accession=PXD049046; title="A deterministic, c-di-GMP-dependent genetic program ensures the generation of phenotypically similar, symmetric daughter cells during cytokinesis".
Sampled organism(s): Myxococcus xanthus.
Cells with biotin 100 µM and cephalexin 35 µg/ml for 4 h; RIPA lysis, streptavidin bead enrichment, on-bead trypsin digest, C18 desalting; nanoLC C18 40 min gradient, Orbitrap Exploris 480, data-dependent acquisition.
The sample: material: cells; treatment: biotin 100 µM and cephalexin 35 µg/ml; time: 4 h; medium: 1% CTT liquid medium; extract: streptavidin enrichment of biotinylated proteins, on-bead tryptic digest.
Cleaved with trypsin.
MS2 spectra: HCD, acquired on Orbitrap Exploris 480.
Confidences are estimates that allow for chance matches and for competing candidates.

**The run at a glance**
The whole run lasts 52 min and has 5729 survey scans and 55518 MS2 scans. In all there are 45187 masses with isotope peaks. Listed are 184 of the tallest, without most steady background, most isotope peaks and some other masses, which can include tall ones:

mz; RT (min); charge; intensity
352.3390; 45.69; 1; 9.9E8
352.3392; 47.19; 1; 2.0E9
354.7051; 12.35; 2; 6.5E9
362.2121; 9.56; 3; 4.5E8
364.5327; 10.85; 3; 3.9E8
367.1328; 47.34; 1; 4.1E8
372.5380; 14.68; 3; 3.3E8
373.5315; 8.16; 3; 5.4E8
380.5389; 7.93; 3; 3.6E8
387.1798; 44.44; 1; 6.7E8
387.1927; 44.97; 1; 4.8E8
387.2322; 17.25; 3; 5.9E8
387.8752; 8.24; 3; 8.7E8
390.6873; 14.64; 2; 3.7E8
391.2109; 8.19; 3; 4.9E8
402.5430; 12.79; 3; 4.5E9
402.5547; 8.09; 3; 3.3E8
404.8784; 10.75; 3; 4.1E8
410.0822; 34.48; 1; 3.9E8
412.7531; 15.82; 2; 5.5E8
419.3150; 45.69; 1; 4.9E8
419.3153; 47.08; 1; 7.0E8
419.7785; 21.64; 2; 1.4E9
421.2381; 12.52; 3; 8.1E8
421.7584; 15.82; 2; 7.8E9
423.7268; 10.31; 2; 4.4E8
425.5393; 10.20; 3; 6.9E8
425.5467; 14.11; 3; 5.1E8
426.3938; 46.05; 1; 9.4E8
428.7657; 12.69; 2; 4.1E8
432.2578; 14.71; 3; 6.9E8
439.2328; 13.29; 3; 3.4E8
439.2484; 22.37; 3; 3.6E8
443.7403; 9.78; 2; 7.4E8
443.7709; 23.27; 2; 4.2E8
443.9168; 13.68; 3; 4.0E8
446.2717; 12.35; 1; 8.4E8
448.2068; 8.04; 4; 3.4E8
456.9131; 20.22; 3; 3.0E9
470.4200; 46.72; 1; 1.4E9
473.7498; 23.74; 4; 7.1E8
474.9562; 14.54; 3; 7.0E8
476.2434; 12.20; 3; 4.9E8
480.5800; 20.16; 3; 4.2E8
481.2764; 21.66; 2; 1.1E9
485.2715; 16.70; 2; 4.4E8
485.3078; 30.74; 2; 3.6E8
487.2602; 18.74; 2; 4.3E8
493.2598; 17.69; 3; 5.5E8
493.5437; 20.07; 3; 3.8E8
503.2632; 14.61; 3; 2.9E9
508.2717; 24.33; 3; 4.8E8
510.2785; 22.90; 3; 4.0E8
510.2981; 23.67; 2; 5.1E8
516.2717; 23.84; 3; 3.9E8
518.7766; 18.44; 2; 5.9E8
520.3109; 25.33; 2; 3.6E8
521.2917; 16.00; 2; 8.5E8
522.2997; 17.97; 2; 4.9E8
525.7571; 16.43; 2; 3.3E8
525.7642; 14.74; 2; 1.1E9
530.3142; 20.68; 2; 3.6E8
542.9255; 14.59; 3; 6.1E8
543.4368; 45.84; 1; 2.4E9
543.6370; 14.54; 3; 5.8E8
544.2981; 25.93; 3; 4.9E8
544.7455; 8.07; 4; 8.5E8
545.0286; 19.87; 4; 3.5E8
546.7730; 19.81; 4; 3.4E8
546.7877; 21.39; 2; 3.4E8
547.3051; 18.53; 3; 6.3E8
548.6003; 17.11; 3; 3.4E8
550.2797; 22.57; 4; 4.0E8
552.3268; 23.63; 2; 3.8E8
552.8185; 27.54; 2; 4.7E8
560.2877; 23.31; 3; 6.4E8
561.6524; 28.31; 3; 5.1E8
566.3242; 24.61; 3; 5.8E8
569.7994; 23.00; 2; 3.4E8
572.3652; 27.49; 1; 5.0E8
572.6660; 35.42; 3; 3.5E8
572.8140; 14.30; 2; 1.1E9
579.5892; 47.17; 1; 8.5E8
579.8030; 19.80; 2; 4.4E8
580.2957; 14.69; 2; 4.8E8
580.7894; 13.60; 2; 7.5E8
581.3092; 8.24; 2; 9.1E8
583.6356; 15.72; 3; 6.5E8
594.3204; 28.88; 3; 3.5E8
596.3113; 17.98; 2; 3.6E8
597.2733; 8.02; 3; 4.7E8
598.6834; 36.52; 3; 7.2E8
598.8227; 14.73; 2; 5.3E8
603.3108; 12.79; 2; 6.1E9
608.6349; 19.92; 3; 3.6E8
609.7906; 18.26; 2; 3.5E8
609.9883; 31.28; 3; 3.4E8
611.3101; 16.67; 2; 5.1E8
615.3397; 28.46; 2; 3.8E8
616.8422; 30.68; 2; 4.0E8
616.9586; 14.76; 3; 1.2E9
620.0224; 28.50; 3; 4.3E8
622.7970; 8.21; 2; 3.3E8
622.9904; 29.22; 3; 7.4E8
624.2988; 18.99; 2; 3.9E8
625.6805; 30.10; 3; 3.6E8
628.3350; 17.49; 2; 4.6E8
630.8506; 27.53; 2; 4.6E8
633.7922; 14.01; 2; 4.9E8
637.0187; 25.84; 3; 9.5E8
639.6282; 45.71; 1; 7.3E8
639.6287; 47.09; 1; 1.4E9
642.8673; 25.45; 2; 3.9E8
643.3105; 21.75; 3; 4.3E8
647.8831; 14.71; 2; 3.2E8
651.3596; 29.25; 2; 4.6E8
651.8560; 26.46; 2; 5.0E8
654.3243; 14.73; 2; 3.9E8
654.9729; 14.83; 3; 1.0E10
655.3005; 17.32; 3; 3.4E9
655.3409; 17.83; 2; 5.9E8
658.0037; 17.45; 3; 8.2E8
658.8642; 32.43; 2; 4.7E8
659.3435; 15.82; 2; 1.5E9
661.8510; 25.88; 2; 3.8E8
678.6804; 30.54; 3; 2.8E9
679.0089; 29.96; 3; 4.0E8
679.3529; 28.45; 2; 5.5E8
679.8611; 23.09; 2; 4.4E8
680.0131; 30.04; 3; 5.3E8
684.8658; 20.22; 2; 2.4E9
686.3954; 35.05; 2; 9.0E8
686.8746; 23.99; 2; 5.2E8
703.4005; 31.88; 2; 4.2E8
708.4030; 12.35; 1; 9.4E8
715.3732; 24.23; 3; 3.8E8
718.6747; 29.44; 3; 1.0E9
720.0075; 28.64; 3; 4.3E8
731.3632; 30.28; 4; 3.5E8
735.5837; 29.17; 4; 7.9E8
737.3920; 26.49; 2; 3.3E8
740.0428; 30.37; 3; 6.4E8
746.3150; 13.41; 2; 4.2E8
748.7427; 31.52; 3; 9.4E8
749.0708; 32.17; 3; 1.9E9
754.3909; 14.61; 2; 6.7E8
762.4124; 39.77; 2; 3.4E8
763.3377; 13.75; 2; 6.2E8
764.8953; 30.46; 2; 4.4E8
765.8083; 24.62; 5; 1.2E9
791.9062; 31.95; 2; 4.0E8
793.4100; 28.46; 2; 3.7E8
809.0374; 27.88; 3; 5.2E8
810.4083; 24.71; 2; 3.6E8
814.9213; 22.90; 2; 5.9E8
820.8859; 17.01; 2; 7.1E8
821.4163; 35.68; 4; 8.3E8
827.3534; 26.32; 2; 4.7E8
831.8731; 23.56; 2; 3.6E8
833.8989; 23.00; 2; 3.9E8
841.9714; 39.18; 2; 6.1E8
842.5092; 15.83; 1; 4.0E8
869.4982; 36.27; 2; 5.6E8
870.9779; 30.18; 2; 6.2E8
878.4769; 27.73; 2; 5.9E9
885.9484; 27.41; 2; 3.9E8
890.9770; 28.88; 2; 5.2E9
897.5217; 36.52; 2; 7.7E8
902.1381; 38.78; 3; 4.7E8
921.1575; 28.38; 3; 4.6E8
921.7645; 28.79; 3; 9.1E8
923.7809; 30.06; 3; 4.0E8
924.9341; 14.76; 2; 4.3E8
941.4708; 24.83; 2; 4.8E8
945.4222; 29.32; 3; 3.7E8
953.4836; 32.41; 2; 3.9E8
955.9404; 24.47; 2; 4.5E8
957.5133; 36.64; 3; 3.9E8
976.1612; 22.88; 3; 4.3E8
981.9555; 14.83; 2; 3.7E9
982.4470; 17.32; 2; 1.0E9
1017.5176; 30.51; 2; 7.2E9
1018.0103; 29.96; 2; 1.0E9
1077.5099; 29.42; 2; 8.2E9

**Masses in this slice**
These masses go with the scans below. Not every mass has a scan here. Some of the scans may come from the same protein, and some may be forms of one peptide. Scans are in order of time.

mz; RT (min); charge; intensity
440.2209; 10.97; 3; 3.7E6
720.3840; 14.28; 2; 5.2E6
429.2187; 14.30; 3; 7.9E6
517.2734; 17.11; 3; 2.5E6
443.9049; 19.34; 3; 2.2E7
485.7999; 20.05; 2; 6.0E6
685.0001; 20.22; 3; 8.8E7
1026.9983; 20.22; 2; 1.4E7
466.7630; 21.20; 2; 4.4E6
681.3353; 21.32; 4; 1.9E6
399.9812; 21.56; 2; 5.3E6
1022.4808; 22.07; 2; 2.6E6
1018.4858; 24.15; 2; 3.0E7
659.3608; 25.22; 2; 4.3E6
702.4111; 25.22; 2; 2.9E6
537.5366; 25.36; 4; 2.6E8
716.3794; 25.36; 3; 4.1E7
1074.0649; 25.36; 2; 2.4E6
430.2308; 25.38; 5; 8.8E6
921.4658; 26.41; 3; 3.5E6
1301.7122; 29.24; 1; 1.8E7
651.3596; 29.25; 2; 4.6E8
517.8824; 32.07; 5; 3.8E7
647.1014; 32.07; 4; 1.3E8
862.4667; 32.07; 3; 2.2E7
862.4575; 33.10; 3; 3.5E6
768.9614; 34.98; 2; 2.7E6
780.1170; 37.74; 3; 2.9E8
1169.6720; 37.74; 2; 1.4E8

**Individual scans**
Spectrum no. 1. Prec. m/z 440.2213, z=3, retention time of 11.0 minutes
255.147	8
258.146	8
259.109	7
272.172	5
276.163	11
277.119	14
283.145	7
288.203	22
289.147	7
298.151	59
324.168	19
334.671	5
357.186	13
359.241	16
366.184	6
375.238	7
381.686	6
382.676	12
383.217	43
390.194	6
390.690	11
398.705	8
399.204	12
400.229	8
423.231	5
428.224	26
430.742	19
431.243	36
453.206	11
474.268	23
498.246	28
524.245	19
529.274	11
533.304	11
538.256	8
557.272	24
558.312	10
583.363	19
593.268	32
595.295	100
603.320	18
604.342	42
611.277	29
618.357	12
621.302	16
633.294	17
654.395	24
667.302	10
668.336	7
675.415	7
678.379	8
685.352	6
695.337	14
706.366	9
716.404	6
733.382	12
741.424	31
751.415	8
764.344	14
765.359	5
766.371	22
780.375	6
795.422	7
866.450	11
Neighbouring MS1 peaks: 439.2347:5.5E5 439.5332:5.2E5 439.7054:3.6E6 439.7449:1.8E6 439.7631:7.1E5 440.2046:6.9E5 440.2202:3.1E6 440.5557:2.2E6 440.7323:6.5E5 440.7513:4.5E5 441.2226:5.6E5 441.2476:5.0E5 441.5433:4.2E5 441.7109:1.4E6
Interpreted peaks: 383.217 is y3 | 498.246 is y4 | 595.295 is y5 | 298.151 is y5^2 | 795.422 is y7 | 866.450 is y8 | 324.168 is b3 | 453.206 is b4 | 524.245 is b5 | 611.277 is b6 | 366.184 is y3-17 | 289.147 is y5-18^2 | 593.268 is b6-18
Match: SHVEASLPDHAR
Chance of being right: 99%
Other contenders: n/a
Source protein: DNA 3'-5' helicase II (BHS09_27440, A0AAE6G3R7)

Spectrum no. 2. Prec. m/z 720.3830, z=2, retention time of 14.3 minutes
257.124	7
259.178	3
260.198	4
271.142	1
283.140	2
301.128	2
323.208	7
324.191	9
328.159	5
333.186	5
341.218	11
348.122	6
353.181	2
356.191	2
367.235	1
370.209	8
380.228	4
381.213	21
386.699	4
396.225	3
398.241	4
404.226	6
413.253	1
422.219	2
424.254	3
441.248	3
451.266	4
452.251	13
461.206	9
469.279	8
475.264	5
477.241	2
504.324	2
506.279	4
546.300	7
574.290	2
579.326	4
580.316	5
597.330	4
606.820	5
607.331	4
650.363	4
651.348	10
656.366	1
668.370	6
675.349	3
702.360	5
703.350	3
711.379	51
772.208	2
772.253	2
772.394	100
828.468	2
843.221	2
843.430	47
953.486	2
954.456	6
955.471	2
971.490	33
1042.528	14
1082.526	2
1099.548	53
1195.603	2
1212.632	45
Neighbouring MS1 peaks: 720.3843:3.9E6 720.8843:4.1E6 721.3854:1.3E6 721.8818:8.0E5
Interpreted peaks: 333.186 is y3 | 404.226 is y4 | 475.264 is y5 | 546.300 is y6 | 675.349 is y7 | 772.394 is y8 | 386.699 is y8^2 | 843.430 is y9 | 422.219 is y9^2 | 971.490 is y10 | 1042.528 is y11 | 1099.548 is y12 | 1212.632 is y13 | 606.820 is y13^2 | 341.218 is b3 | 398.241 is b4 | 469.279 is b5 | 597.330 is b6 | 668.370 is b7 | 953.486 is y10-18 | 954.456 is y10-17 | 477.241 is y10-18^2 | 1082.526 is y12-17 | 1195.603 is y13-17 | 323.208 is b3-18 | 324.191 is b3-17 | 380.228 is b4-18 | 381.213 is b4-17 | 451.266 is b5-18 | 452.251 is b5-17 | 579.326 is b6-18 | 580.316 is b6-17 | 650.363 is b7-18 | 651.348 is b7-17 | 711.379 is precursor-18^2 | 257.124 is int GAQ | 271.142 is int AQA | 328.159 is int GAQA | 370.209 is int LGAQ
Match: QVLGAQAPEAAATGR
Chance of being right: 99%
Other contenders: n/a
Source protein: DNA 3'-5' helicase II (BHS09_27440, A0AAE6G3R7)

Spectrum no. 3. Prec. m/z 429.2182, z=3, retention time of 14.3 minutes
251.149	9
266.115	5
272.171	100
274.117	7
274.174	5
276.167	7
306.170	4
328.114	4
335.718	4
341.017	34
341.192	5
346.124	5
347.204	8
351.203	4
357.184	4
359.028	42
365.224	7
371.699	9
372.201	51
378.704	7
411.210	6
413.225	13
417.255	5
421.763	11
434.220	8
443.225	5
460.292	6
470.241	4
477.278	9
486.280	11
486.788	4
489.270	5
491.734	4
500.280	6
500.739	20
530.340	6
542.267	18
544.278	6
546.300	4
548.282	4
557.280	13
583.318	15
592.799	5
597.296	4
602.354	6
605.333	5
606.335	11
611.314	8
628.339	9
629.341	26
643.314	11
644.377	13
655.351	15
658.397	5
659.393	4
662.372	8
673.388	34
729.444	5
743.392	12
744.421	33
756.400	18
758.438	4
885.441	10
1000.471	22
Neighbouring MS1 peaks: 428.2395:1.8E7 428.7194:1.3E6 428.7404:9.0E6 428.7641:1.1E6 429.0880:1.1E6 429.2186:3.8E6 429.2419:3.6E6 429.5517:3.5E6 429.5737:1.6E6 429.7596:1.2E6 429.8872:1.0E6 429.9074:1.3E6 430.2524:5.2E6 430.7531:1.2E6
Interpreted peaks: 276.167 is y2 | 413.225 is y3 | 542.267 is y4 | 655.351 is y5 | 756.400 is y6 | 378.704 is y6^2 | 885.441 is y7 | 443.225 is y7^2 | 1000.471 is y8 | 500.739 is y8^2 | 557.280 is y9^2 | 592.799 is y10^2 | 434.220 is y7-18^2 | 491.734 is y8-18^2 | 328.114 is int DET-18 | 346.124 is int DET
Match: TAIDETLEHTR
Chance of being right: 99%
Other contenders: n/a
Source protein: DNA 3'-5' helicase II (BHS09_27440, A0AAE6G3R7)
Further peaks fit a co-eluting peptide: IAALQDVK (2+), giving 489.270 is y4 | 602.354 is y5 | 673.388 is y6 | 744.421 is y7

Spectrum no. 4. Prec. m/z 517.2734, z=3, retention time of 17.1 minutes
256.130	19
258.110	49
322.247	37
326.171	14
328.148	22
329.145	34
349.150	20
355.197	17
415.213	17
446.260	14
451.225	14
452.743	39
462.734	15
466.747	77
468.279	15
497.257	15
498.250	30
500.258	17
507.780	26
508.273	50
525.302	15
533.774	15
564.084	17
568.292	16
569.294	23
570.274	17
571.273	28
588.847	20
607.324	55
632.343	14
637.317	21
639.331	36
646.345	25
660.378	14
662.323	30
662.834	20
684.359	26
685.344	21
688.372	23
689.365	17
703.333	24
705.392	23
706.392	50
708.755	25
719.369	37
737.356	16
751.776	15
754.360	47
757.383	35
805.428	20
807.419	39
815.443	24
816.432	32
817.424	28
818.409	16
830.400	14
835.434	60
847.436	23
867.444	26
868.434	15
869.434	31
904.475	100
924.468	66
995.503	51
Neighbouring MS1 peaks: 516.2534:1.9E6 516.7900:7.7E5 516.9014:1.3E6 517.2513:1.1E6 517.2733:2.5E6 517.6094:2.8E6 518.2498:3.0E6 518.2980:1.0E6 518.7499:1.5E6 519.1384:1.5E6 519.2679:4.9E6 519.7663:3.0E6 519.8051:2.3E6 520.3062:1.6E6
Interpreted peaks: 497.257 is y4 | 568.292 is y5 | 639.331 is y6 | 754.360 is y7 | 867.444 is y8 | 924.468 is y9 | 462.734 is y9^2 | 995.503 is y10 | 498.250 is y10^2 | 533.774 is y11^2 | 569.294 is y12^2 | 662.323 is y14^2 | 258.110 is int ADA | 329.145 is int ADAA
Match: IIADAAAGLDAAHNAR
Chance of being right: 99%
Other contenders: n/a
Source protein: Serine/threonine protein kinase (BHS09_29880, A0AAE6G4N2)
Further peaks fit a co-eluting peptide: GMQSWAEVK (2+), giving 446.260 is y4 | 632.343 is y5 | 719.369 is y6 | 847.436 is y7

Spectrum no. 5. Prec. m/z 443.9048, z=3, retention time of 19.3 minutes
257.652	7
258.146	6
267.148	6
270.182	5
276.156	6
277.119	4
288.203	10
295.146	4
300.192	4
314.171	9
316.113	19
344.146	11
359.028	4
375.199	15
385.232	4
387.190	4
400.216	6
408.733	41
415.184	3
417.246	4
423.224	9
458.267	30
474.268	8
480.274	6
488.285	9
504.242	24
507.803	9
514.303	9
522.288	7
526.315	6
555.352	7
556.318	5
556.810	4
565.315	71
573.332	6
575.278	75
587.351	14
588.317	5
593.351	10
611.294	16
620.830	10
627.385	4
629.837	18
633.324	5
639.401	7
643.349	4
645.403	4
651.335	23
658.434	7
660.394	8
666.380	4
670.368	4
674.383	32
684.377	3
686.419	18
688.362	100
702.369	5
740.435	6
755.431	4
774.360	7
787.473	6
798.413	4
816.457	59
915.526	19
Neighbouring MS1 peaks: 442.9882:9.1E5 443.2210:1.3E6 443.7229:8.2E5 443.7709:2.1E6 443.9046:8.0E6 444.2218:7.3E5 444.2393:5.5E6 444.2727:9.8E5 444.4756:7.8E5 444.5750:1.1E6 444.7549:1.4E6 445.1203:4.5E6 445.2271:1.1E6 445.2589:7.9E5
Interpreted peaks: 375.199 is y3 | 504.242 is y4 | 575.278 is y5 | 688.362 is y6 | 816.457 is y7 | 408.733 is y7^2 | 915.526 is y8 | 458.267 is y8^2 | 507.803 is y9^2 | 565.315 is y10^2 | 629.837 is y11^2 | 316.113 is b3 | 415.184 is b4 | 755.431 is b7 | 400.216 is y7-17^2 | 620.830 is y11-18^2 | 387.190 is a4 | 314.171 is int DVV | 344.146 is int EDV
Match: AEDVVKLAEEAR
Chance of being right: 99%
Other contenders: n/a
Source protein: Deoxyribose-phosphate aldolase (deoC, Q1D0G6)

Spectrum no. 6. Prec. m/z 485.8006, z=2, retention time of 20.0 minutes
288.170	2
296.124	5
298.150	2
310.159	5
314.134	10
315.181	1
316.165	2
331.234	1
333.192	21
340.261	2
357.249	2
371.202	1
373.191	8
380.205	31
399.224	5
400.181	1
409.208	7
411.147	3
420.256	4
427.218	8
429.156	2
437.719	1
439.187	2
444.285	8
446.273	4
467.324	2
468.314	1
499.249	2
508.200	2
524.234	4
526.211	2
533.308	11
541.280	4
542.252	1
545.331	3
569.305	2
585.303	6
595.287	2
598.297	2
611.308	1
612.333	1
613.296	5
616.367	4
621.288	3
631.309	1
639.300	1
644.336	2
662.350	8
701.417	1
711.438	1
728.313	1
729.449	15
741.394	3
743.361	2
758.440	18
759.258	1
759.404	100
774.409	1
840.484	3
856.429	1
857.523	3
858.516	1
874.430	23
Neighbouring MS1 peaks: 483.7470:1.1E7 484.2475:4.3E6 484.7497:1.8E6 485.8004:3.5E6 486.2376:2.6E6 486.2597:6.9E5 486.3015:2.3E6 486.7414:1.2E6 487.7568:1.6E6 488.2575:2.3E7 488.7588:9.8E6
Interpreted peaks: 444.285 is y4 | 545.331 is y5 | 616.367 is y6 | 729.449 is y7 | 857.523 is y8 | 711.438 is y7-18 | 840.484 is y8-17 | 420.256 is y8-18^2
Match: LQLATPLSK
Chance of being right: 90%
Other contenders: n/a
Source protein: DNA 3'-5' helicase II (BHS09_27440, A0AAE6G3R7)

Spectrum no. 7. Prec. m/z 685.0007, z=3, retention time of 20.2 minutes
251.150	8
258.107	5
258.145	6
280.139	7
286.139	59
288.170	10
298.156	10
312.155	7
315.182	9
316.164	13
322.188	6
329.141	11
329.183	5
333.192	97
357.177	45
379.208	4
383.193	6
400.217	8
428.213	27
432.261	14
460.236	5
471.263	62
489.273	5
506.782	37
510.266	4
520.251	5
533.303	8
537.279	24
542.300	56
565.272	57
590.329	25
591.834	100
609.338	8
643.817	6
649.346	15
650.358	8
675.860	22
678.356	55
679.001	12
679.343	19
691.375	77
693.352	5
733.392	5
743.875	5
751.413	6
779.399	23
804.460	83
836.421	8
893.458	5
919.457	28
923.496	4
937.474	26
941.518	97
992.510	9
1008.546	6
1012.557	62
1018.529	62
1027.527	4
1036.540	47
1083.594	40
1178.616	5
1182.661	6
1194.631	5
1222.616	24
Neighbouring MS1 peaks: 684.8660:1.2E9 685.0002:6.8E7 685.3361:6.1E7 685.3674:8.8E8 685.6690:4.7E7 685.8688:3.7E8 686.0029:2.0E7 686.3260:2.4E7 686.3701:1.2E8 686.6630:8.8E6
Interpreted peaks: 489.273 is y5 | 1027.527 is y10 | 643.817 is y12^2 | 693.352 is y13^2 | 743.875 is y14^2 | 779.399 is y15^2 | 471.263 is y5-18 | 679.001 is precursor-18^3
Match: QYGFATVC[Carbamidomethyl]VNSTHVATAAR
Chance of being right: 90%
Other contenders: n/a
Source protein: Deoxyribose-phosphate aldolase (deoC, Q1D0G6)
Further peaks fit a co-eluting peptide: ADVAAHITGTVWK (2+), giving 286.139 is b3 | 333.192 is y2 | 357.177 is b4 | 428.213 is b5 | 432.261 is y3 | 565.272 is b6 | 590.329 is y5 | 678.356 is b7 | 691.375 is y6 | 804.460 is y7 | 836.421 is b9 | 937.474 is b10 | 941.518 is y8 | 1012.557 is y9 | 1036.540 is b11 | 1083.594 is y10 | 1182.661 is y11 | 1222.616 is b12

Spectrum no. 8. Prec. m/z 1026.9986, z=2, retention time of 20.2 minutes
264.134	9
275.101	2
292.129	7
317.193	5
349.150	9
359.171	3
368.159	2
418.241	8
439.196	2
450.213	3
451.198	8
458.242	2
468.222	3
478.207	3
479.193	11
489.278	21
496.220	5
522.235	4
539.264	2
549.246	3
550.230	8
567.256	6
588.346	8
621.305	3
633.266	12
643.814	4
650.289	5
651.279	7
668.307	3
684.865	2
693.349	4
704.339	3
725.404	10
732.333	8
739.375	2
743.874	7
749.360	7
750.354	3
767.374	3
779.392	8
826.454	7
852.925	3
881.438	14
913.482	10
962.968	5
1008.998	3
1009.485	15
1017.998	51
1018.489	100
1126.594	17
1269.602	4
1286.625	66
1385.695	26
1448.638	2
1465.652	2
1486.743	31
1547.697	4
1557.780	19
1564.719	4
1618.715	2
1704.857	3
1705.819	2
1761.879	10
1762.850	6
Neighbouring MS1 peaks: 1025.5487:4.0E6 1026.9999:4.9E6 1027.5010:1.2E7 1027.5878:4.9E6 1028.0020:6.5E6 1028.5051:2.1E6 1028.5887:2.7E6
Same neutral mass as scan 7, at another charge and at about the same time. The peaks in common include scan 7's y5, y12^2, y13^2, y14^2 and y15^2.
Interpreted peaks: 317.193 is y3 | 418.241 is y4 | 489.278 is y5 | 588.346 is y6 | 725.404 is y7 | 826.454 is y8 | 913.482 is y9 | 1126.594 is y11 | 1286.625 is y12 | 643.814 is y12^2 | 1385.695 is y13 | 693.349 is y13^2 | 1486.743 is y14 | 743.874 is y14^2 | 1557.780 is y15 | 779.392 is y15^2 | 1704.857 is y16 | 852.925 is y16^2 | 1761.879 is y17 | 881.438 is y17^2 | 962.968 is y18^2 | 292.129 is b2 | 349.150 is b3 | 496.220 is b4 | 567.256 is b5 | 668.307 is b6 | 767.374 is b7 | 1465.652 is b13 | 1564.719 is b14 | 1269.602 is y12-17 | 275.101 is b2-17 | 478.207 is b4-18 | 479.193 is b4-17 | 549.246 is b5-18 | 550.230 is b5-17 | 650.289 is b6-18 | 651.279 is b6-17 | 749.360 is b7-18 | 1448.638 is b13-17 | 1547.697 is b14-17 | 264.134 is a2 | 468.222 is a4 | 539.264 is a5 | 739.375 is a7 | 1017.998 is precursor-18^2 | 1018.489 is precursor-17^2 | 368.159 is int YGF | 439.196 is int YGFA
Match: QYGFATVC[Carbamidomethyl]VNSTHVATAAR
Chance of being right: 99%
Other contenders: n/a
Source protein: Deoxyribose-phosphate aldolase (deoC, Q1D0G6)

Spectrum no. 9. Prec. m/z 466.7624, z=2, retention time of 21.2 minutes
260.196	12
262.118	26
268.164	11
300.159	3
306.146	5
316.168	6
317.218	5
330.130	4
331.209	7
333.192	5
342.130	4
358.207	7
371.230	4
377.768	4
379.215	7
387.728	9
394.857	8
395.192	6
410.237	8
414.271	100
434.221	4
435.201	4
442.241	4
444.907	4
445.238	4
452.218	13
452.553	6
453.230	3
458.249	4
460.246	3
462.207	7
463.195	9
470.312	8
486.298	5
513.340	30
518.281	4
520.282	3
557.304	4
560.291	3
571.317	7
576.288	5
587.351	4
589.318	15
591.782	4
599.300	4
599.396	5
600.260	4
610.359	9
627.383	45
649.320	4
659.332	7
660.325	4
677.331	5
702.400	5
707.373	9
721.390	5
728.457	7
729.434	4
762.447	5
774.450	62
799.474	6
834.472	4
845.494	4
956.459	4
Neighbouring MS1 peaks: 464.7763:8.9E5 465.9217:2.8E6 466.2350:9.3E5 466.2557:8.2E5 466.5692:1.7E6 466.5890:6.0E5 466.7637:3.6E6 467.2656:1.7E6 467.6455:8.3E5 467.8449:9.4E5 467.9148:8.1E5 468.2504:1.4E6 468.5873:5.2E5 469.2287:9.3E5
Interpreted peaks: 260.196 is y2 | 317.218 is y3 | 414.271 is y4 | 513.340 is y5 | 627.383 is y6 | 774.450 is y7 | 387.728 is y7^2 | 845.494 is y8 | 306.146 is b3 | 610.359 is y6-17 | 379.215 is y7-17^2 | 458.249 is precursor-17^2 | 262.118 is int FN | 268.164 is int PGI
Match: SAFNVPGIK
Chance of being right: 99%
Other contenders: n/a
Source protein: DNA 3'-5' helicase II (BHS09_27440, A0AAE6G3R7)

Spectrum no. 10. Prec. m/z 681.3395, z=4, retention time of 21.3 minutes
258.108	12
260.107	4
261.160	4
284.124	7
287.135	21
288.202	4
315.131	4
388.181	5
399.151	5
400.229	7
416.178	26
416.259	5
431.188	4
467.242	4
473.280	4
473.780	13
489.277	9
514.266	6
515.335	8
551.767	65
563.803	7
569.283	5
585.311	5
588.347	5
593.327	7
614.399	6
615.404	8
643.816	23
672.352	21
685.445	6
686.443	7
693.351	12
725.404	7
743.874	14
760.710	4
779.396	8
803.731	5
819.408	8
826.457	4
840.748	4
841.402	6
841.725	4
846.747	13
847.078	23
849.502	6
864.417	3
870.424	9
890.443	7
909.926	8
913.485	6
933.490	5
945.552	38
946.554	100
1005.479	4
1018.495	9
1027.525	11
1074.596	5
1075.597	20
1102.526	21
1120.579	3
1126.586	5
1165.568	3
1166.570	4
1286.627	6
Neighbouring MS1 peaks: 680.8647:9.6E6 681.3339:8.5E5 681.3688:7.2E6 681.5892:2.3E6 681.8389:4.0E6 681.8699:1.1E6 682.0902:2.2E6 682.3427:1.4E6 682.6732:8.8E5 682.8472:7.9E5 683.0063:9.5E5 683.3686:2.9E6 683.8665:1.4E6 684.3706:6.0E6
Compared with scan 8, the neutral mass is about 669.35 Da heavier. The peaks in common include that scan's y8, y9, y11, y12, y12^2, y13^2, y14^2 and y15^2. Moved by the same mass: that scan's b3 to 1018.495 (b9 here), b4 to 1165.568 (b10 here).
Interpreted peaks: 489.277 is y5 | 588.347 is y6 | 725.404 is y7 | 826.457 is y8 | 913.485 is y9 | 1027.525 is y10 | 514.266 is y10^2 | 1126.586 is y11 | 563.803 is y11^2 | 1286.627 is y12 | 643.816 is y12^2 | 693.351 is y13^2 | 743.874 is y14^2 | 779.396 is y15^2 | 760.710 is y21^3 | 803.731 is y22^3 | 846.747 is y23^3 | 870.424 is y24^3 | 1018.495 is b9 | 1165.568 is b10 | 400.229 is y4-18 | 847.078 is y23^3+i | 1166.570 is b10+i
Match: LAEEARQYGFATVC[Carbamidomethyl]VNSTHVATAAR
Chance of being right: 99%
Other contenders: n/a
Source protein: Deoxyribose-phosphate aldolase (deoC, Q1D0G6)
Further peaks fit a co-eluting peptide: TGQEPYAVVQLR (2+), giving 287.135 is b3 | 288.202 is y2 | 416.178 is b4 | 416.259 is y3 | 614.399 is y5 | 945.552 is y8 | 1074.596 is y9

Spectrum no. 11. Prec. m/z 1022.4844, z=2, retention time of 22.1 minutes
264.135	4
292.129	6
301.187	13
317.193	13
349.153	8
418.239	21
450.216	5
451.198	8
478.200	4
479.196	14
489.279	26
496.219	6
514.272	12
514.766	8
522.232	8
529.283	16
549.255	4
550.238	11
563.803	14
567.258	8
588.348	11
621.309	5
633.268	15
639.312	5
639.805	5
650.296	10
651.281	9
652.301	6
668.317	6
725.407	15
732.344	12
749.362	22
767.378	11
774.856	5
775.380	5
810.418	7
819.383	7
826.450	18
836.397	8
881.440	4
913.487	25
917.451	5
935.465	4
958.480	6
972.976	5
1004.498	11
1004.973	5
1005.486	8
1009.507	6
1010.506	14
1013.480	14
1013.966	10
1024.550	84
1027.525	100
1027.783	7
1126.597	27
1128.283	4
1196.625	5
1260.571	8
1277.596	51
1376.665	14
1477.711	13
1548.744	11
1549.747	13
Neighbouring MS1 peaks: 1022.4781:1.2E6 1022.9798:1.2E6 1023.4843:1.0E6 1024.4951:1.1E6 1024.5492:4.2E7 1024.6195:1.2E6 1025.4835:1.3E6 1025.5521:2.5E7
Relative to scan 8, the neutral mass is about 9.03 Da lighter. Recurring here: that scan's y3, y4, y5, y6, y7, y8, y9 and y11. Shifted by that mass: scan 8's y12 to 1277.596, y13 to 1376.665, y14 to 1477.711, y15 to 1548.744.
Interpreted peaks: 317.193 is y3 | 418.239 is y4 | 489.279 is y5 | 588.348 is y6 | 725.407 is y7 | 826.450 is y8 | 913.487 is y9 | 1027.525 is y10 | 514.272 is y10^2 | 1126.597 is y11 | 563.803 is y11^2 | 1277.596 is y12 | 1376.665 is y13 | 1477.711 is y14 | 1548.744 is y15 | 292.129 is b2 | 349.153 is b3 | 496.219 is b4 | 567.258 is b5 | 767.378 is b7 | 1009.507 is y10-18 | 1010.506 is y10-17 | 1260.571 is y12-17 | 479.196 is b4-17 | 550.238 is b5-17 | 650.296 is b6-18 | 651.281 is b6-17 | 749.362 is b7-18 | 264.135 is a2 | 1013.480 is precursor-18^2 | 1013.966 is precursor-17^2 | 1549.747 is y15+i
Match: QYGFATVC[Trioxidation]VNSTHVATAAR
Chance of being right: 90%
Other contenders: n/a
Source protein: Deoxyribose-phosphate aldolase (deoC, Q1D0G6)

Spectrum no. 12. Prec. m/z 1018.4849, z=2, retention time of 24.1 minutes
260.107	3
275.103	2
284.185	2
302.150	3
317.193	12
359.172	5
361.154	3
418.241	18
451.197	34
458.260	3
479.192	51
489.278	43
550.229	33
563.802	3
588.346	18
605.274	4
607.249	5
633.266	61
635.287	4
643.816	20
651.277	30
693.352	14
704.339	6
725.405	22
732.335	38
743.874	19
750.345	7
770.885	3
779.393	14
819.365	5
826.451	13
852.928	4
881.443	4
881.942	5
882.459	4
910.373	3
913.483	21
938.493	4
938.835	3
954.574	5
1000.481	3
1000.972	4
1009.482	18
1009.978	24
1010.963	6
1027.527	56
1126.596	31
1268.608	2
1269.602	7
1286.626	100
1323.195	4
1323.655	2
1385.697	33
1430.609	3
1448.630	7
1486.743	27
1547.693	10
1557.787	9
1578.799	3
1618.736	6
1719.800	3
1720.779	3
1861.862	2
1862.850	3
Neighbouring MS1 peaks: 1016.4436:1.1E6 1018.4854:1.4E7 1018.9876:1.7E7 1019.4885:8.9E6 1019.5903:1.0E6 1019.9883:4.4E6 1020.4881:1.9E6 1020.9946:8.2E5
Compared with scan 7, this peptide measures about 17.03 Da lighter. The peaks in common include that scan's y5, y10, y12^2, y13^2, y14^2 and y15^2.
Interpreted peaks: 317.193 is y3 | 418.241 is y4 | 489.278 is y5 | 588.346 is y6 | 725.405 is y7 | 826.451 is y8 | 913.483 is y9 | 1027.527 is y10 | 1126.596 is y11 | 563.802 is y11^2 | 1286.626 is y12 | 643.816 is y12^2 | 1385.697 is y13 | 693.352 is y13^2 | 1486.743 is y14 | 743.874 is y14^2 | 1557.787 is y15 | 779.393 is y15^2 | 852.928 is y16^2 | 881.443 is y17^2 | 275.103 is b2 | 479.192 is b4 | 550.229 is b5 | 651.277 is b6 | 750.345 is b7 | 910.373 is b8 | 1448.630 is b13 | 1547.693 is b14 | 1618.736 is b15 | 1861.862 is b18 | 1268.608 is y12-18 | 1269.602 is y12-17 | 770.885 is y15-17^2 | 633.266 is b6-18 | 732.335 is b7-18 | 1430.609 is b13-18 | 451.197 is a4 | 1009.482 is precursor-18^2 | 1009.978 is precursor-17^2 | 260.107 is int VC[Carbamidomethyl] | 359.172 is int VC[Carbamidomethyl]V | 361.154 is int TVC[Carbamidomethyl] | 881.942 is y17^2+i | 1862.850 is b18+i
Match: [Gln->pyro-Glu]-QYGFATVC[Carbamidomethyl]VNSTHVATAAR
Chance of being right: 99%
Other contenders: n/a
Source protein: Deoxyribose-phosphate aldolase (deoC, Q1D0G6)

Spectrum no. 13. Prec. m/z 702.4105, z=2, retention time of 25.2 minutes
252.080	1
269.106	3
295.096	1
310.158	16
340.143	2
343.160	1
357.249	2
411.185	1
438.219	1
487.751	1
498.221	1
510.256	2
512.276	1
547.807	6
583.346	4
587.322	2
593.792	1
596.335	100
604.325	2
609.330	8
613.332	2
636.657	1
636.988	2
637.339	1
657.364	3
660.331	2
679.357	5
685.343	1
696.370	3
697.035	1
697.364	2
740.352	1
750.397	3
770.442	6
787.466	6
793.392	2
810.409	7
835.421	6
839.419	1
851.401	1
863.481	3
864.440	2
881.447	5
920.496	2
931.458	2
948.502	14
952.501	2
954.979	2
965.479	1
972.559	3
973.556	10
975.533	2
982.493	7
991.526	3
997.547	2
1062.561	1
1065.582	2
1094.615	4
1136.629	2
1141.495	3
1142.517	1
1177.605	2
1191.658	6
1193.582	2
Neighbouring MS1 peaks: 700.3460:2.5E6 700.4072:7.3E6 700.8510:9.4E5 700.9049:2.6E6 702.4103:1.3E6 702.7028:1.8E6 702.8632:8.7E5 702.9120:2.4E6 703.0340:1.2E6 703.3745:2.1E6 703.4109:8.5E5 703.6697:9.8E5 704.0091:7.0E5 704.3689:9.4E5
Interpreted peaks: 357.249 is y3 | 583.346 is y5 | 997.547 is y9 | 1094.615 is y10 | 547.807 is y10^2 | 1191.658 is y11 | 596.335 is y11^2 | 587.322 is y11-18^2 | 411.185 is int PPSE | 510.256 is int PPSEV
Match: IVPPSEVVPEIPK
Chance of being right: 90%
Other contenders: n/a
Source protein: Serine/threonine protein kinase (BHS09_29880, A0AAE6G4N2)
Further peaks fit a co-eluting peptide: MHALIVYDDLSK (2+), giving 269.106 is b2 | 340.143 is b3 | 839.419 is y7 | 952.501 is y8 | 1065.582 is y9

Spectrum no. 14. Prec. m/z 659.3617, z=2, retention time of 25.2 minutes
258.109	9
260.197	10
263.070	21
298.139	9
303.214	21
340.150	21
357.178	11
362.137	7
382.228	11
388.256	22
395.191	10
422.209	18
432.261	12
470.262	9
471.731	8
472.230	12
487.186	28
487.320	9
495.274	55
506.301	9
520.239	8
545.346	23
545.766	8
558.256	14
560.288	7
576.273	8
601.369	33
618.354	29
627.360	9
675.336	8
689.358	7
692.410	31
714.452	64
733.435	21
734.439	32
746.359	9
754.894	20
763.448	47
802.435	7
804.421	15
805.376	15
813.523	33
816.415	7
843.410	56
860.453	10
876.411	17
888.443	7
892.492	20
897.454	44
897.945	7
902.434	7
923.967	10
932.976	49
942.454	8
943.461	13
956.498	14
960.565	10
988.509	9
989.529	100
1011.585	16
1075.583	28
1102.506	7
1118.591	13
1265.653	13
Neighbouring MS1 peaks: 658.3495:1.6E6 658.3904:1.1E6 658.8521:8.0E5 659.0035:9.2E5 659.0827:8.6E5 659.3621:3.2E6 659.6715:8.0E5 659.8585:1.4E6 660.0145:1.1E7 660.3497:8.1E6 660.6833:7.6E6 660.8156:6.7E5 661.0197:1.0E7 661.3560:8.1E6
Interpreted peaks: 260.197 is y2 | 388.256 is y4 | 487.320 is y5 | 601.369 is y6 | 714.452 is y7 | 813.523 is y8 | 960.565 is y9 | 1075.583 is y10 | 1011.585 is y10-64 | 340.150 is b3-18 | 487.186 is b4-18 | 627.360 is precursor-64^2 | 362.137 is int DM[Oxidation]V
Match: EIDM[Oxidation]VLNVGALK
Chance of being right: 90%
Other contenders: n/a
Source protein: Deoxyribose-phosphate aldolase (deoC, Q1D0G6)
Further peaks fit a co-eluting peptide: IAGEVKDFEPEAFIEKR (3+), giving 303.214 is y2 | 470.262 is b5 | 545.346 is y4 | 692.410 is y5 | 763.448 is y6 | 860.453 is b8 | 892.492 is y7 | 1118.591 is y9 | 1265.653 is y10

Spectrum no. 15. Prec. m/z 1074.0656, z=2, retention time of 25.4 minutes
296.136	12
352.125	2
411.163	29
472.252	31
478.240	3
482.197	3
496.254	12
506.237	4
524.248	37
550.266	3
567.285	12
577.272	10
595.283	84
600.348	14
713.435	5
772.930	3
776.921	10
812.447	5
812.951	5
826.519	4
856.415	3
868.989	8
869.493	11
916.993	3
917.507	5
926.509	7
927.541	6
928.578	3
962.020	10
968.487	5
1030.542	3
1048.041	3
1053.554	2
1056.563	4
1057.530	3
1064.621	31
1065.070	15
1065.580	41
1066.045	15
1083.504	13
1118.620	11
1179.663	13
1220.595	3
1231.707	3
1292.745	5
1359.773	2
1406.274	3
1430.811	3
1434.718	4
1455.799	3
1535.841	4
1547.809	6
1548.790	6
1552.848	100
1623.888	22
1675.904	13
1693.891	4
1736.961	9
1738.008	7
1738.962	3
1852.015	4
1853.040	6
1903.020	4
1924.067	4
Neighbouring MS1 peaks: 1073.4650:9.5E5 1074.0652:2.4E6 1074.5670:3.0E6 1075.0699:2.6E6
Interpreted peaks: 472.252 is y4 | 600.348 is y5 | 713.435 is y6 | 826.519 is y7 | 1064.621 is y9 | 1179.663 is y10 | 1292.745 is y11 | 1455.799 is y12 | 1552.848 is y13 | 776.921 is y13^2 | 1623.888 is y14 | 812.447 is y14^2 | 1736.961 is y15 | 868.989 is y15^2 | 1852.015 is y16 | 926.509 is y16^2 | 962.020 is y17^2 | 1030.542 is y18^2 | 296.136 is b3 | 411.163 is b4 | 524.248 is b5 | 595.283 is b6 | 968.487 is b9 | 1083.504 is b10 | 1434.718 is b13 | 1547.809 is b14 | 1675.904 is b15 | 1535.841 is y13-17 | 917.507 is y16-18^2 | 506.237 is b5-18 | 577.272 is b6-18 | 496.254 is a5 | 1065.070 is precursor-18^2 | 812.951 is y14^2+i | 869.493 is y15^2+i
Match: SHADLAPYIDHTLLKPEAR
Chance of being right: 99%
Other contenders: n/a
Source protein: Deoxyribose-phosphate aldolase (deoC, Q1D0G6)

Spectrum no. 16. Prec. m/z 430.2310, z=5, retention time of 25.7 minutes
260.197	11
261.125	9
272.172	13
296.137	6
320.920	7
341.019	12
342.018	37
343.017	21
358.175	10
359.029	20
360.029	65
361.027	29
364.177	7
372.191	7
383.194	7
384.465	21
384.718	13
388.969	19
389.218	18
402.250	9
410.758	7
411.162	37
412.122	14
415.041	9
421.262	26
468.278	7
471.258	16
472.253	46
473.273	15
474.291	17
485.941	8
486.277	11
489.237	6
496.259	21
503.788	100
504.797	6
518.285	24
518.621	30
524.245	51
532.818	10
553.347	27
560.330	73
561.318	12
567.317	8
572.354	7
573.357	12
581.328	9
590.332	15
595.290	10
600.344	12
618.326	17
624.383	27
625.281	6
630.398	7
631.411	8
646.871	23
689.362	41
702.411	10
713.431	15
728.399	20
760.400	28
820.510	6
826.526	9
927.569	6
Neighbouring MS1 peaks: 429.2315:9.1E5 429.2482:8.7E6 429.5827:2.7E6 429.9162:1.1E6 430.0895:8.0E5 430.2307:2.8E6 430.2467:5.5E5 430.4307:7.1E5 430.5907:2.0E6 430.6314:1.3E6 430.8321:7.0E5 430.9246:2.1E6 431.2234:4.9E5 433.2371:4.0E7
Same neutral mass as scan 15, at another charge and at about the same time. Recurring here: scan 15's b3, b4, b5, b6, y4, y5, y6 and y7.
Interpreted peaks: 472.253 is y4 | 600.344 is y5 | 713.431 is y6 | 826.526 is y7 | 927.569 is y8 | 532.818 is y9^2 | 590.332 is y10^2 | 646.871 is y11^2 | 728.399 is y12^2 | 485.941 is y12^3 | 518.285 is y13^3 | 296.137 is b3 | 411.162 is b4 | 524.245 is b5 | 595.290 is b6 | 358.175 is y3-17 | 581.328 is y10-18^2 | 489.237 is int PYID | 486.277 is y12^3+i | 518.621 is y13^3+i
Match: SHADLAPYIDHTLLKPEAR
Chance of being right: 99%
Other contenders: n/a
Source protein: Deoxyribose-phosphate aldolase (deoC, Q1D0G6)

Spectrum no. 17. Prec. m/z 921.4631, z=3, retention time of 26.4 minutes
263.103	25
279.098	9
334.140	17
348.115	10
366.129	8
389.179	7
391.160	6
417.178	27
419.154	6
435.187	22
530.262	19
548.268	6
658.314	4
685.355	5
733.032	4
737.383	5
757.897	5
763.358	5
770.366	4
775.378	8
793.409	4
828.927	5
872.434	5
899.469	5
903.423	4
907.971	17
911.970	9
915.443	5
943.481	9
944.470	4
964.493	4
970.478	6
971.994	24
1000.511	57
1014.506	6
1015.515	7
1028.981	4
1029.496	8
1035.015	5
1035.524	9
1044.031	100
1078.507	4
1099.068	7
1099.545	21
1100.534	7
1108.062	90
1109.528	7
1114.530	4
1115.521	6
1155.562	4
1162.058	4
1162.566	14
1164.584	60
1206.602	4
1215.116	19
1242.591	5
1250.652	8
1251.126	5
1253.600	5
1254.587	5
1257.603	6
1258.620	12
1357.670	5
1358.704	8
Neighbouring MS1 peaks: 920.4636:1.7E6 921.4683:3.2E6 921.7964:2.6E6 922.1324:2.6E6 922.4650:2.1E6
Interpreted peaks: 872.434 is y7 | 1358.704 is y11 | 757.897 is y12^2 | 793.409 is y13^2 | 828.927 is y14^2 | 907.971 is y16^2 | 943.481 is y17^2 | 971.994 is y18^2 | 1000.511 is y19^2 | 1044.031 is y20^2 | 1108.062 is y21^2 | 1164.584 is y22^2 | 1215.116 is y23^2 | 1250.652 is y24^2 | 263.103 is b2 | 334.140 is b3 | 435.187 is b4 | 548.268 is b5 | 763.358 is b7 | 899.469 is y16-17^2 | 1035.015 is y20-18^2 | 1035.524 is y20-17^2 | 1099.068 is y21-18^2 | 1099.545 is y21-17^2 | 1206.602 is y23-17^2 | 417.178 is b4-18 | 530.262 is b5-18 | 658.314 is b6-18 | 915.443 is precursor-18^3
Match: DFATLQSGGAGTAARPEFLGTGK[Biotin]GAR
Chance of being right: 80%
Other contenders: something unlisted (20%)
Source protein: a variant or close relative of DNA 3'-5' helicase II (BHS09_27440, A0AAE6G3R7), if the peptide is right

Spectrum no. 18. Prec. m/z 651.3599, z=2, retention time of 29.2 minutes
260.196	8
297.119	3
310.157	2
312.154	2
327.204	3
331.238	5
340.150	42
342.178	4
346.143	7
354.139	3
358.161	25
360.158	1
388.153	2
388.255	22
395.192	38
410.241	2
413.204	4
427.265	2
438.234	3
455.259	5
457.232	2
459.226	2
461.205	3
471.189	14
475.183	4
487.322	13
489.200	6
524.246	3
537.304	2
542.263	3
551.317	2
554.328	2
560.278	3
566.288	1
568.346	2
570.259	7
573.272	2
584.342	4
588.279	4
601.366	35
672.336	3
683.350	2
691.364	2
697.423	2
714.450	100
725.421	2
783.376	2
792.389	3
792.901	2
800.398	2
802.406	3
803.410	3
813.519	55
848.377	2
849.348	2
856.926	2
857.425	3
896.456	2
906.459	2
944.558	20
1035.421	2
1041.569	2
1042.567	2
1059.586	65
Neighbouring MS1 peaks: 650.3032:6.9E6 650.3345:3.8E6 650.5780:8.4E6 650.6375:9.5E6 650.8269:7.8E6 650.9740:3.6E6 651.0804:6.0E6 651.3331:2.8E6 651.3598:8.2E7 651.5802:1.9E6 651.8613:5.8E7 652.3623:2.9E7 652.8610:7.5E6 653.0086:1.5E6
Relative to scan 14, the neutral mass is about 16.00 Da lighter. Recurring here: that scan's y2, y4, y5, y6, y7 and y8. Shifted by that mass: scan 14's y9 to 944.558, y10 to 1059.586.
Interpreted peaks: 260.196 is y2 | 331.238 is y3 | 388.255 is y4 | 487.322 is y5 | 601.366 is y6 | 714.450 is y7 | 813.519 is y8 | 944.558 is y9 | 1059.586 is y10 | 358.161 is b3 | 489.200 is b4 | 584.342 is y6-17 | 697.423 is y7-17 | 1041.569 is y10-18 | 1042.567 is y10-17 | 340.150 is b3-18 | 471.189 is b4-18 | 570.259 is b5-18 | 683.350 is b6-18 | 896.456 is b8-18 | 461.205 is a4 | 327.204 is int VLN | 342.178 is int NVGA | 346.143 is int DMV | 360.158 is int IDM | 459.226 is int IDMV
Match: EIDMVLNVGALK
Chance of being right: 99%
Other contenders: n/a
Source protein: Deoxyribose-phosphate aldolase (deoC, Q1D0G6)

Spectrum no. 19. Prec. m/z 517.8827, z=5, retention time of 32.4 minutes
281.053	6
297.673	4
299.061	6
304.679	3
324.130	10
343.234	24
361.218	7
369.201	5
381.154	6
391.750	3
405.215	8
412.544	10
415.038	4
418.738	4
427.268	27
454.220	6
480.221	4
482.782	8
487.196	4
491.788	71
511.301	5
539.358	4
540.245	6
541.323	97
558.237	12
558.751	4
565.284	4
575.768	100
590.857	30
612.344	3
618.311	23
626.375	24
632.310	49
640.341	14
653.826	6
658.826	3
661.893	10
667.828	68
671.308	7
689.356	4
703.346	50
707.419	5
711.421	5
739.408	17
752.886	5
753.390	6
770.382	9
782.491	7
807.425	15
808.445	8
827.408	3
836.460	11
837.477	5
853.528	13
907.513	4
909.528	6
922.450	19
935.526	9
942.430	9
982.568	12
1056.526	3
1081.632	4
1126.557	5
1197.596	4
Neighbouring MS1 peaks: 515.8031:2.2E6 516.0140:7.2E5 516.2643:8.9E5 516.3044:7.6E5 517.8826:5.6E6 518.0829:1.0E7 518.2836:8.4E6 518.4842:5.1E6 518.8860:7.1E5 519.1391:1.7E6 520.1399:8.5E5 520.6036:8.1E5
Interpreted peaks: 343.234 is y3 | 539.358 is y5 | 782.491 is y7 | 391.750 is y7^2 | 853.528 is y8 | 427.268 is y8^2 | 982.568 is y9 | 491.788 is y9^2 | 1081.632 is y10 | 541.323 is y10^2 | 361.218 is y10^3 | 590.857 is y11^2 | 626.375 is y12^2 | 661.893 is y13^2 | 324.130 is b3 | 487.196 is b4 | 558.237 is b5 | 671.308 is b6 | 770.382 is b7 | 454.220 is b8^2 | 575.768 is b10^2 | 632.310 is b11^2 | 667.828 is b12^2 | 703.346 is b13^2 | 752.886 is b14^2 | 482.782 is y9-18^2 | 658.826 is b12-18^2 | 381.154 is int HQD | 480.221 is int VHQD | 753.390 is b14^2+i
Match: AHDYALVHQDIAAVVEASRPVPVK
Chance of being right: 99%
Other contenders: n/a
Source protein: Deoxyribose-phosphate aldolase (deoC, Q1D0G6)

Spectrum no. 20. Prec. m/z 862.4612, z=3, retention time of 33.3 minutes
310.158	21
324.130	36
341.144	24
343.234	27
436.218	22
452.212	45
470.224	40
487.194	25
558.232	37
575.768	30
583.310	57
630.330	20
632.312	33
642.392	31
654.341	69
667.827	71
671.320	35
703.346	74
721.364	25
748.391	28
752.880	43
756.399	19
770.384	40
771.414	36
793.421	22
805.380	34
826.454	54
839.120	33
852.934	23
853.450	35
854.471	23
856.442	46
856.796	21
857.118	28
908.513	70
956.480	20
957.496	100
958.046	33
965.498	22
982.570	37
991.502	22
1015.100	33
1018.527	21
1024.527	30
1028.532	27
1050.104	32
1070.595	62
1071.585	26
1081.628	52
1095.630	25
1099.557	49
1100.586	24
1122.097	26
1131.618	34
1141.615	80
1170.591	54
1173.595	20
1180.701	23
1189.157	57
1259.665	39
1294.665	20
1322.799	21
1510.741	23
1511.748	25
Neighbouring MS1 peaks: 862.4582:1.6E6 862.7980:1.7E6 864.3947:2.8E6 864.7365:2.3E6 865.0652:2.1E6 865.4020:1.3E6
The same neutral mass as scan 19, in a different charge state. Shared peaks include scan 19's b10^2, b11^2, b12^2, b13^2, b14^2, y3, y9 and y10.
Interpreted peaks: 343.234 is y3 | 982.570 is y9 | 1081.628 is y10 | 1180.701 is y11 | 1322.799 is y13 | 908.513 is y17^2 | 958.046 is y18^2 | 1050.104 is y20^2 | 1131.618 is y21^2 | 1189.157 is y22^2 | 324.130 is b3 | 487.194 is b4 | 558.232 is b5 | 671.320 is b6 | 770.384 is b7 | 575.768 is b10^2 | 632.312 is b11^2 | 667.827 is b12^2 | 703.346 is b13^2 | 752.880 is b14^2 | 1122.097 is b21^2 | 1170.591 is b22^2 | 793.421 is b15-18^2 | 856.796 is precursor-17^3
Match: AHDYALVHQDIAAVVEASRPVPVK
Chance of being right: 90%
Other contenders: n/a
Source protein: Deoxyribose-phosphate aldolase (deoC, Q1D0G6)

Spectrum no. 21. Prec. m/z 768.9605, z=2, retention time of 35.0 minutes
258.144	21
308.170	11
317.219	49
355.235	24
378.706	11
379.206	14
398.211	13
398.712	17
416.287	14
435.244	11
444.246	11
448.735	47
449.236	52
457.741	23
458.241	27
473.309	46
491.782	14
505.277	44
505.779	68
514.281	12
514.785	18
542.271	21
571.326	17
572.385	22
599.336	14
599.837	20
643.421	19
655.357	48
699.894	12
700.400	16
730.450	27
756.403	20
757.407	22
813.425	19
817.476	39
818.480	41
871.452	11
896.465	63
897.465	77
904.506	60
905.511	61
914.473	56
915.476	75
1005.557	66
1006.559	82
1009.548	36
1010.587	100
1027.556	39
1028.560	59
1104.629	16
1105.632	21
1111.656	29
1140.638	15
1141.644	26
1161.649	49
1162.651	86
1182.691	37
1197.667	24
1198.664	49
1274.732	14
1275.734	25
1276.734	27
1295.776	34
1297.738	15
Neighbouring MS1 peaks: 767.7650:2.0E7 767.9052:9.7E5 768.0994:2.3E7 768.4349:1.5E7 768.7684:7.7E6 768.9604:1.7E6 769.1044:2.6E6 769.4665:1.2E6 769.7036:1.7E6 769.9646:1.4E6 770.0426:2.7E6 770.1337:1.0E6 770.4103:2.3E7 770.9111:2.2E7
Interpreted peaks: 1111.656 is y8 | 1182.691 is y9 | 1295.776 is y10 | 355.235 is b3
Match: LQLATPLSKVLK[Biotin]
Chance of being right: 20%
Other contenders: LQLATPLSK[Biotin]VLK (15%); something unlisted (65%)
The peaks do not settle the modification site.
Source protein: DNA 3'-5' helicase II (BHS09_27440, A0AAE6G3R7), if the peptide is right

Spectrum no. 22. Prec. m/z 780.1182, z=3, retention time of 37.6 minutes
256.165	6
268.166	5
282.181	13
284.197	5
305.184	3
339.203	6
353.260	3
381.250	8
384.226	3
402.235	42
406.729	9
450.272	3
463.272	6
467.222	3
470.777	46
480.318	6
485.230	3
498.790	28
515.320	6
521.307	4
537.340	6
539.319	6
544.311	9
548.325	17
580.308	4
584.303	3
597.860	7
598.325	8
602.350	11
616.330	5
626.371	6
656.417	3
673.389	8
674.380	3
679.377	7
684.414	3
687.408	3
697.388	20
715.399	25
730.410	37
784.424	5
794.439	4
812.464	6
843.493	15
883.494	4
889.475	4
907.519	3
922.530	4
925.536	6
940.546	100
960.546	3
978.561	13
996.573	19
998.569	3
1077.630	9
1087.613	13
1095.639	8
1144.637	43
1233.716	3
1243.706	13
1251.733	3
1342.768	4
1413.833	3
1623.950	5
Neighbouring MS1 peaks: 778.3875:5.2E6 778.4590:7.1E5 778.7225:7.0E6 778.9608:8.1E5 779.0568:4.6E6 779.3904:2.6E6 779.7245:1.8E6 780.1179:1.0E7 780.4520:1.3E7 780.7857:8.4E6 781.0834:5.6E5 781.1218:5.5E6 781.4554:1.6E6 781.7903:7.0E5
Interpreted peaks: 305.184 is y3 | 402.235 is y4 | 515.320 is y5 | 602.350 is y6 | 673.389 is y7 | 730.410 is y8 | 843.493 is y9 | 940.546 is y10 | 470.777 is y10^2 | 1087.613 is y11 | 544.311 is y11^2 | 1144.637 is y12 | 1243.706 is y13 | 1342.768 is y14 | 1623.950 is y17 | 284.197 is b3 | 616.330 is b7 | 715.399 is b8 | 925.536 is b10 | 996.573 is b11 | 1095.639 is b12 | 1251.733 is b14 | 384.226 is y4-18 | 922.530 is y10-18 | 598.325 is b7-18 | 697.388 is b8-18 | 794.439 is b9-18 | 907.519 is b10-18 | 978.561 is b11-18 | 1077.630 is b12-18 | 1233.716 is b14-18 | 687.408 is a8 | 256.165 is int VVG | 268.166 is int PLG | 282.181 is int PIA | 339.203 is int PLGA | 381.250 is int VPIA | 480.318 is int PIAVV | 537.340 is int PIAVVG | 539.319 is int PLGASL
Match: VLAGSSTVPIAVVGFPLGASLPSAK
Chance of being right: 99%
Other contenders: n/a
Source protein: Deoxyribose-phosphate aldolase (deoC, Q1D0G6)

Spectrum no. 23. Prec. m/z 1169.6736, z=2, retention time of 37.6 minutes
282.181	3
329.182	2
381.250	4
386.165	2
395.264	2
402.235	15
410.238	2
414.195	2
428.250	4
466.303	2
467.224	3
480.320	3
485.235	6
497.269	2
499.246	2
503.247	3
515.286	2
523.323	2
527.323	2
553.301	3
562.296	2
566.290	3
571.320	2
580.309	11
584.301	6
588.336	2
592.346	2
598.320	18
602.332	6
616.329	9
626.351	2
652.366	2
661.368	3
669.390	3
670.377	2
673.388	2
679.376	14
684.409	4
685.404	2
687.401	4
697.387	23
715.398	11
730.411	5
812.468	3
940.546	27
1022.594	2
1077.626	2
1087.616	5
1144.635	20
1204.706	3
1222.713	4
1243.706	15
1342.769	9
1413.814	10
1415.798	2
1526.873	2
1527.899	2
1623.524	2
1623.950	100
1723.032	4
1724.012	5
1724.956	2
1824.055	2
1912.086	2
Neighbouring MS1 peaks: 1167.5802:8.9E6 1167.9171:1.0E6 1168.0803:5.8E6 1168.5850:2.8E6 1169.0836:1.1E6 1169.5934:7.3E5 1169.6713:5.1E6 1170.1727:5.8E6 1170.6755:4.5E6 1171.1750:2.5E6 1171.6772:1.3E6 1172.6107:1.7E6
The same neutral mass as scan 22, in a different charge state and at about the same time. The peaks in common include that scan's y7, y8, y10, y11, y12, y13, y14 and y17.
Interpreted peaks: 402.235 is y4 | 673.388 is y7 | 730.411 is y8 | 940.546 is y10 | 1087.616 is y11 | 1144.635 is y12 | 1243.706 is y13 | 1342.769 is y14 | 1413.814 is y15 | 1623.950 is y17 | 812.468 is y17^2 | 1723.032 is y18 | 428.250 is b5 | 515.286 is b6 | 616.329 is b7 | 715.398 is b8 | 410.238 is b5-18 | 497.269 is b6-18 | 598.320 is b7-18 | 697.387 is b8-18 | 1077.626 is b12-18 | 588.336 is a7 | 687.401 is a8 | 282.181 is int PIA | 329.182 is int LAGS | 381.250 is int VPIA | 480.320 is int PIAVV
Match: VLAGSSTVPIAVVGFPLGASLPSAK
Chance of being right: 99%
Other contenders: n/a
Source protein: Deoxyribose-phosphate aldolase (deoC, Q1D0G6)

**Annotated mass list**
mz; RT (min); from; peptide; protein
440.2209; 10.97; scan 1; SHVEASLPDHAR; DNA 3'-5' helicase II (A0AAE6G3R7)
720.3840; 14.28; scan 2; QVLGAQAPEAAATGR; DNA 3'-5' helicase II (A0AAE6G3R7)
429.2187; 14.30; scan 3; TAIDETLEHTR; DNA 3'-5' helicase II (A0AAE6G3R7)
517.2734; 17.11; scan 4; IIADAAAGLDAAHNAR; Serine/threonine protein kinase (A0AAE6G4N2)
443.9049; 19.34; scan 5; AEDVVKLAEEAR; deoC
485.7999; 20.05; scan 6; LQLATPLSK; DNA 3'-5' helicase II (A0AAE6G3R7)
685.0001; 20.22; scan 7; QYGFATVC[Carbamidomethyl]VNSTHVATAAR; deoC
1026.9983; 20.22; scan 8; QYGFATVC[Carbamidomethyl]VNSTHVATAAR; deoC
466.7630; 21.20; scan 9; SAFNVPGIK; DNA 3'-5' helicase II (A0AAE6G3R7)
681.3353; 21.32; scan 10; LAEEARQYGFATVC[Carbamidomethyl]VNSTHVATAAR; deoC
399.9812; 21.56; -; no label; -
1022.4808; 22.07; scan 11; QYGFATVC[Trioxidation]VNSTHVATAAR; deoC
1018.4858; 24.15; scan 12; [Gln->pyro-Glu]-QYGFATVC[Carbamidomethyl]VNSTHVATAAR; deoC
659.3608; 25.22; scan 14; EIDM[Oxidation]VLNVGALK; deoC
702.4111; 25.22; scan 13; IVPPSEVVPEIPK; Serine/threonine protein kinase (A0AAE6G4N2)
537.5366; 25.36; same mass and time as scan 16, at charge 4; SHADLAPYIDHTLLKPEAR; deoC
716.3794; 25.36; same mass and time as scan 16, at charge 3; SHADLAPYIDHTLLKPEAR; deoC
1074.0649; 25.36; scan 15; SHADLAPYIDHTLLKPEAR; deoC
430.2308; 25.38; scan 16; SHADLAPYIDHTLLKPEAR; deoC
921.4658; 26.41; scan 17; DFATLQSGGAGTAARPEFLGTGK[Biotin]GAR (uncertain); a variant or close relative of DNA 3'-5' helicase II (A0AAE6G3R7), if the peptide is right
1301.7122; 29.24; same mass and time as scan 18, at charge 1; EIDMVLNVGALK; deoC
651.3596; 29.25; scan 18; EIDMVLNVGALK; deoC
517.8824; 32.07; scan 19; AHDYALVHQDIAAVVEASRPVPVK; deoC
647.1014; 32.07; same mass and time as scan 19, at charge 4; AHDYALVHQDIAAVVEASRPVPVK; deoC
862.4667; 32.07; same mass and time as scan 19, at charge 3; AHDYALVHQDIAAVVEASRPVPVK; deoC
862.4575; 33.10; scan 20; AHDYALVHQDIAAVVEASRPVPVK; deoC
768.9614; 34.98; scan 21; LQLATPLSKVLK[Biotin] (only a guess); DNA 3'-5' helicase II (A0AAE6G3R7), if the peptide is right
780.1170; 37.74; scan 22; VLAGSSTVPIAVVGFPLGASLPSAK; deoC
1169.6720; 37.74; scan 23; VLAGSSTVPIAVVGFPLGASLPSAK; deoC

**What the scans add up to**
- Scans 1, 2, 3, 6 and 9: 5 peptides of DNA 3'-5' helicase II (BHS09_27440, A0AAE6G3R7). These scans cover residues 2-13, 323-331, 399-418 and 551-565 of its 706 residues. Scans 17 and 21 may belong here too.
- Scans 4 and 13: 2 peptides of Serine/threonine protein kinase (BHS09_29880, A0AAE6G4N2). These scans cover residues 129-144 and 250-262 of its 401 residues.
- Scans 5, 7, 8, 10, 11, 12, 14, 15, 16, 18, 19, 20, 22 and 23: 7 peptides of Deoxyribose-phosphate aldolase (deoC, Q1D0G6). These scans cover residues 6-80 and 94-129 of its 227 residues.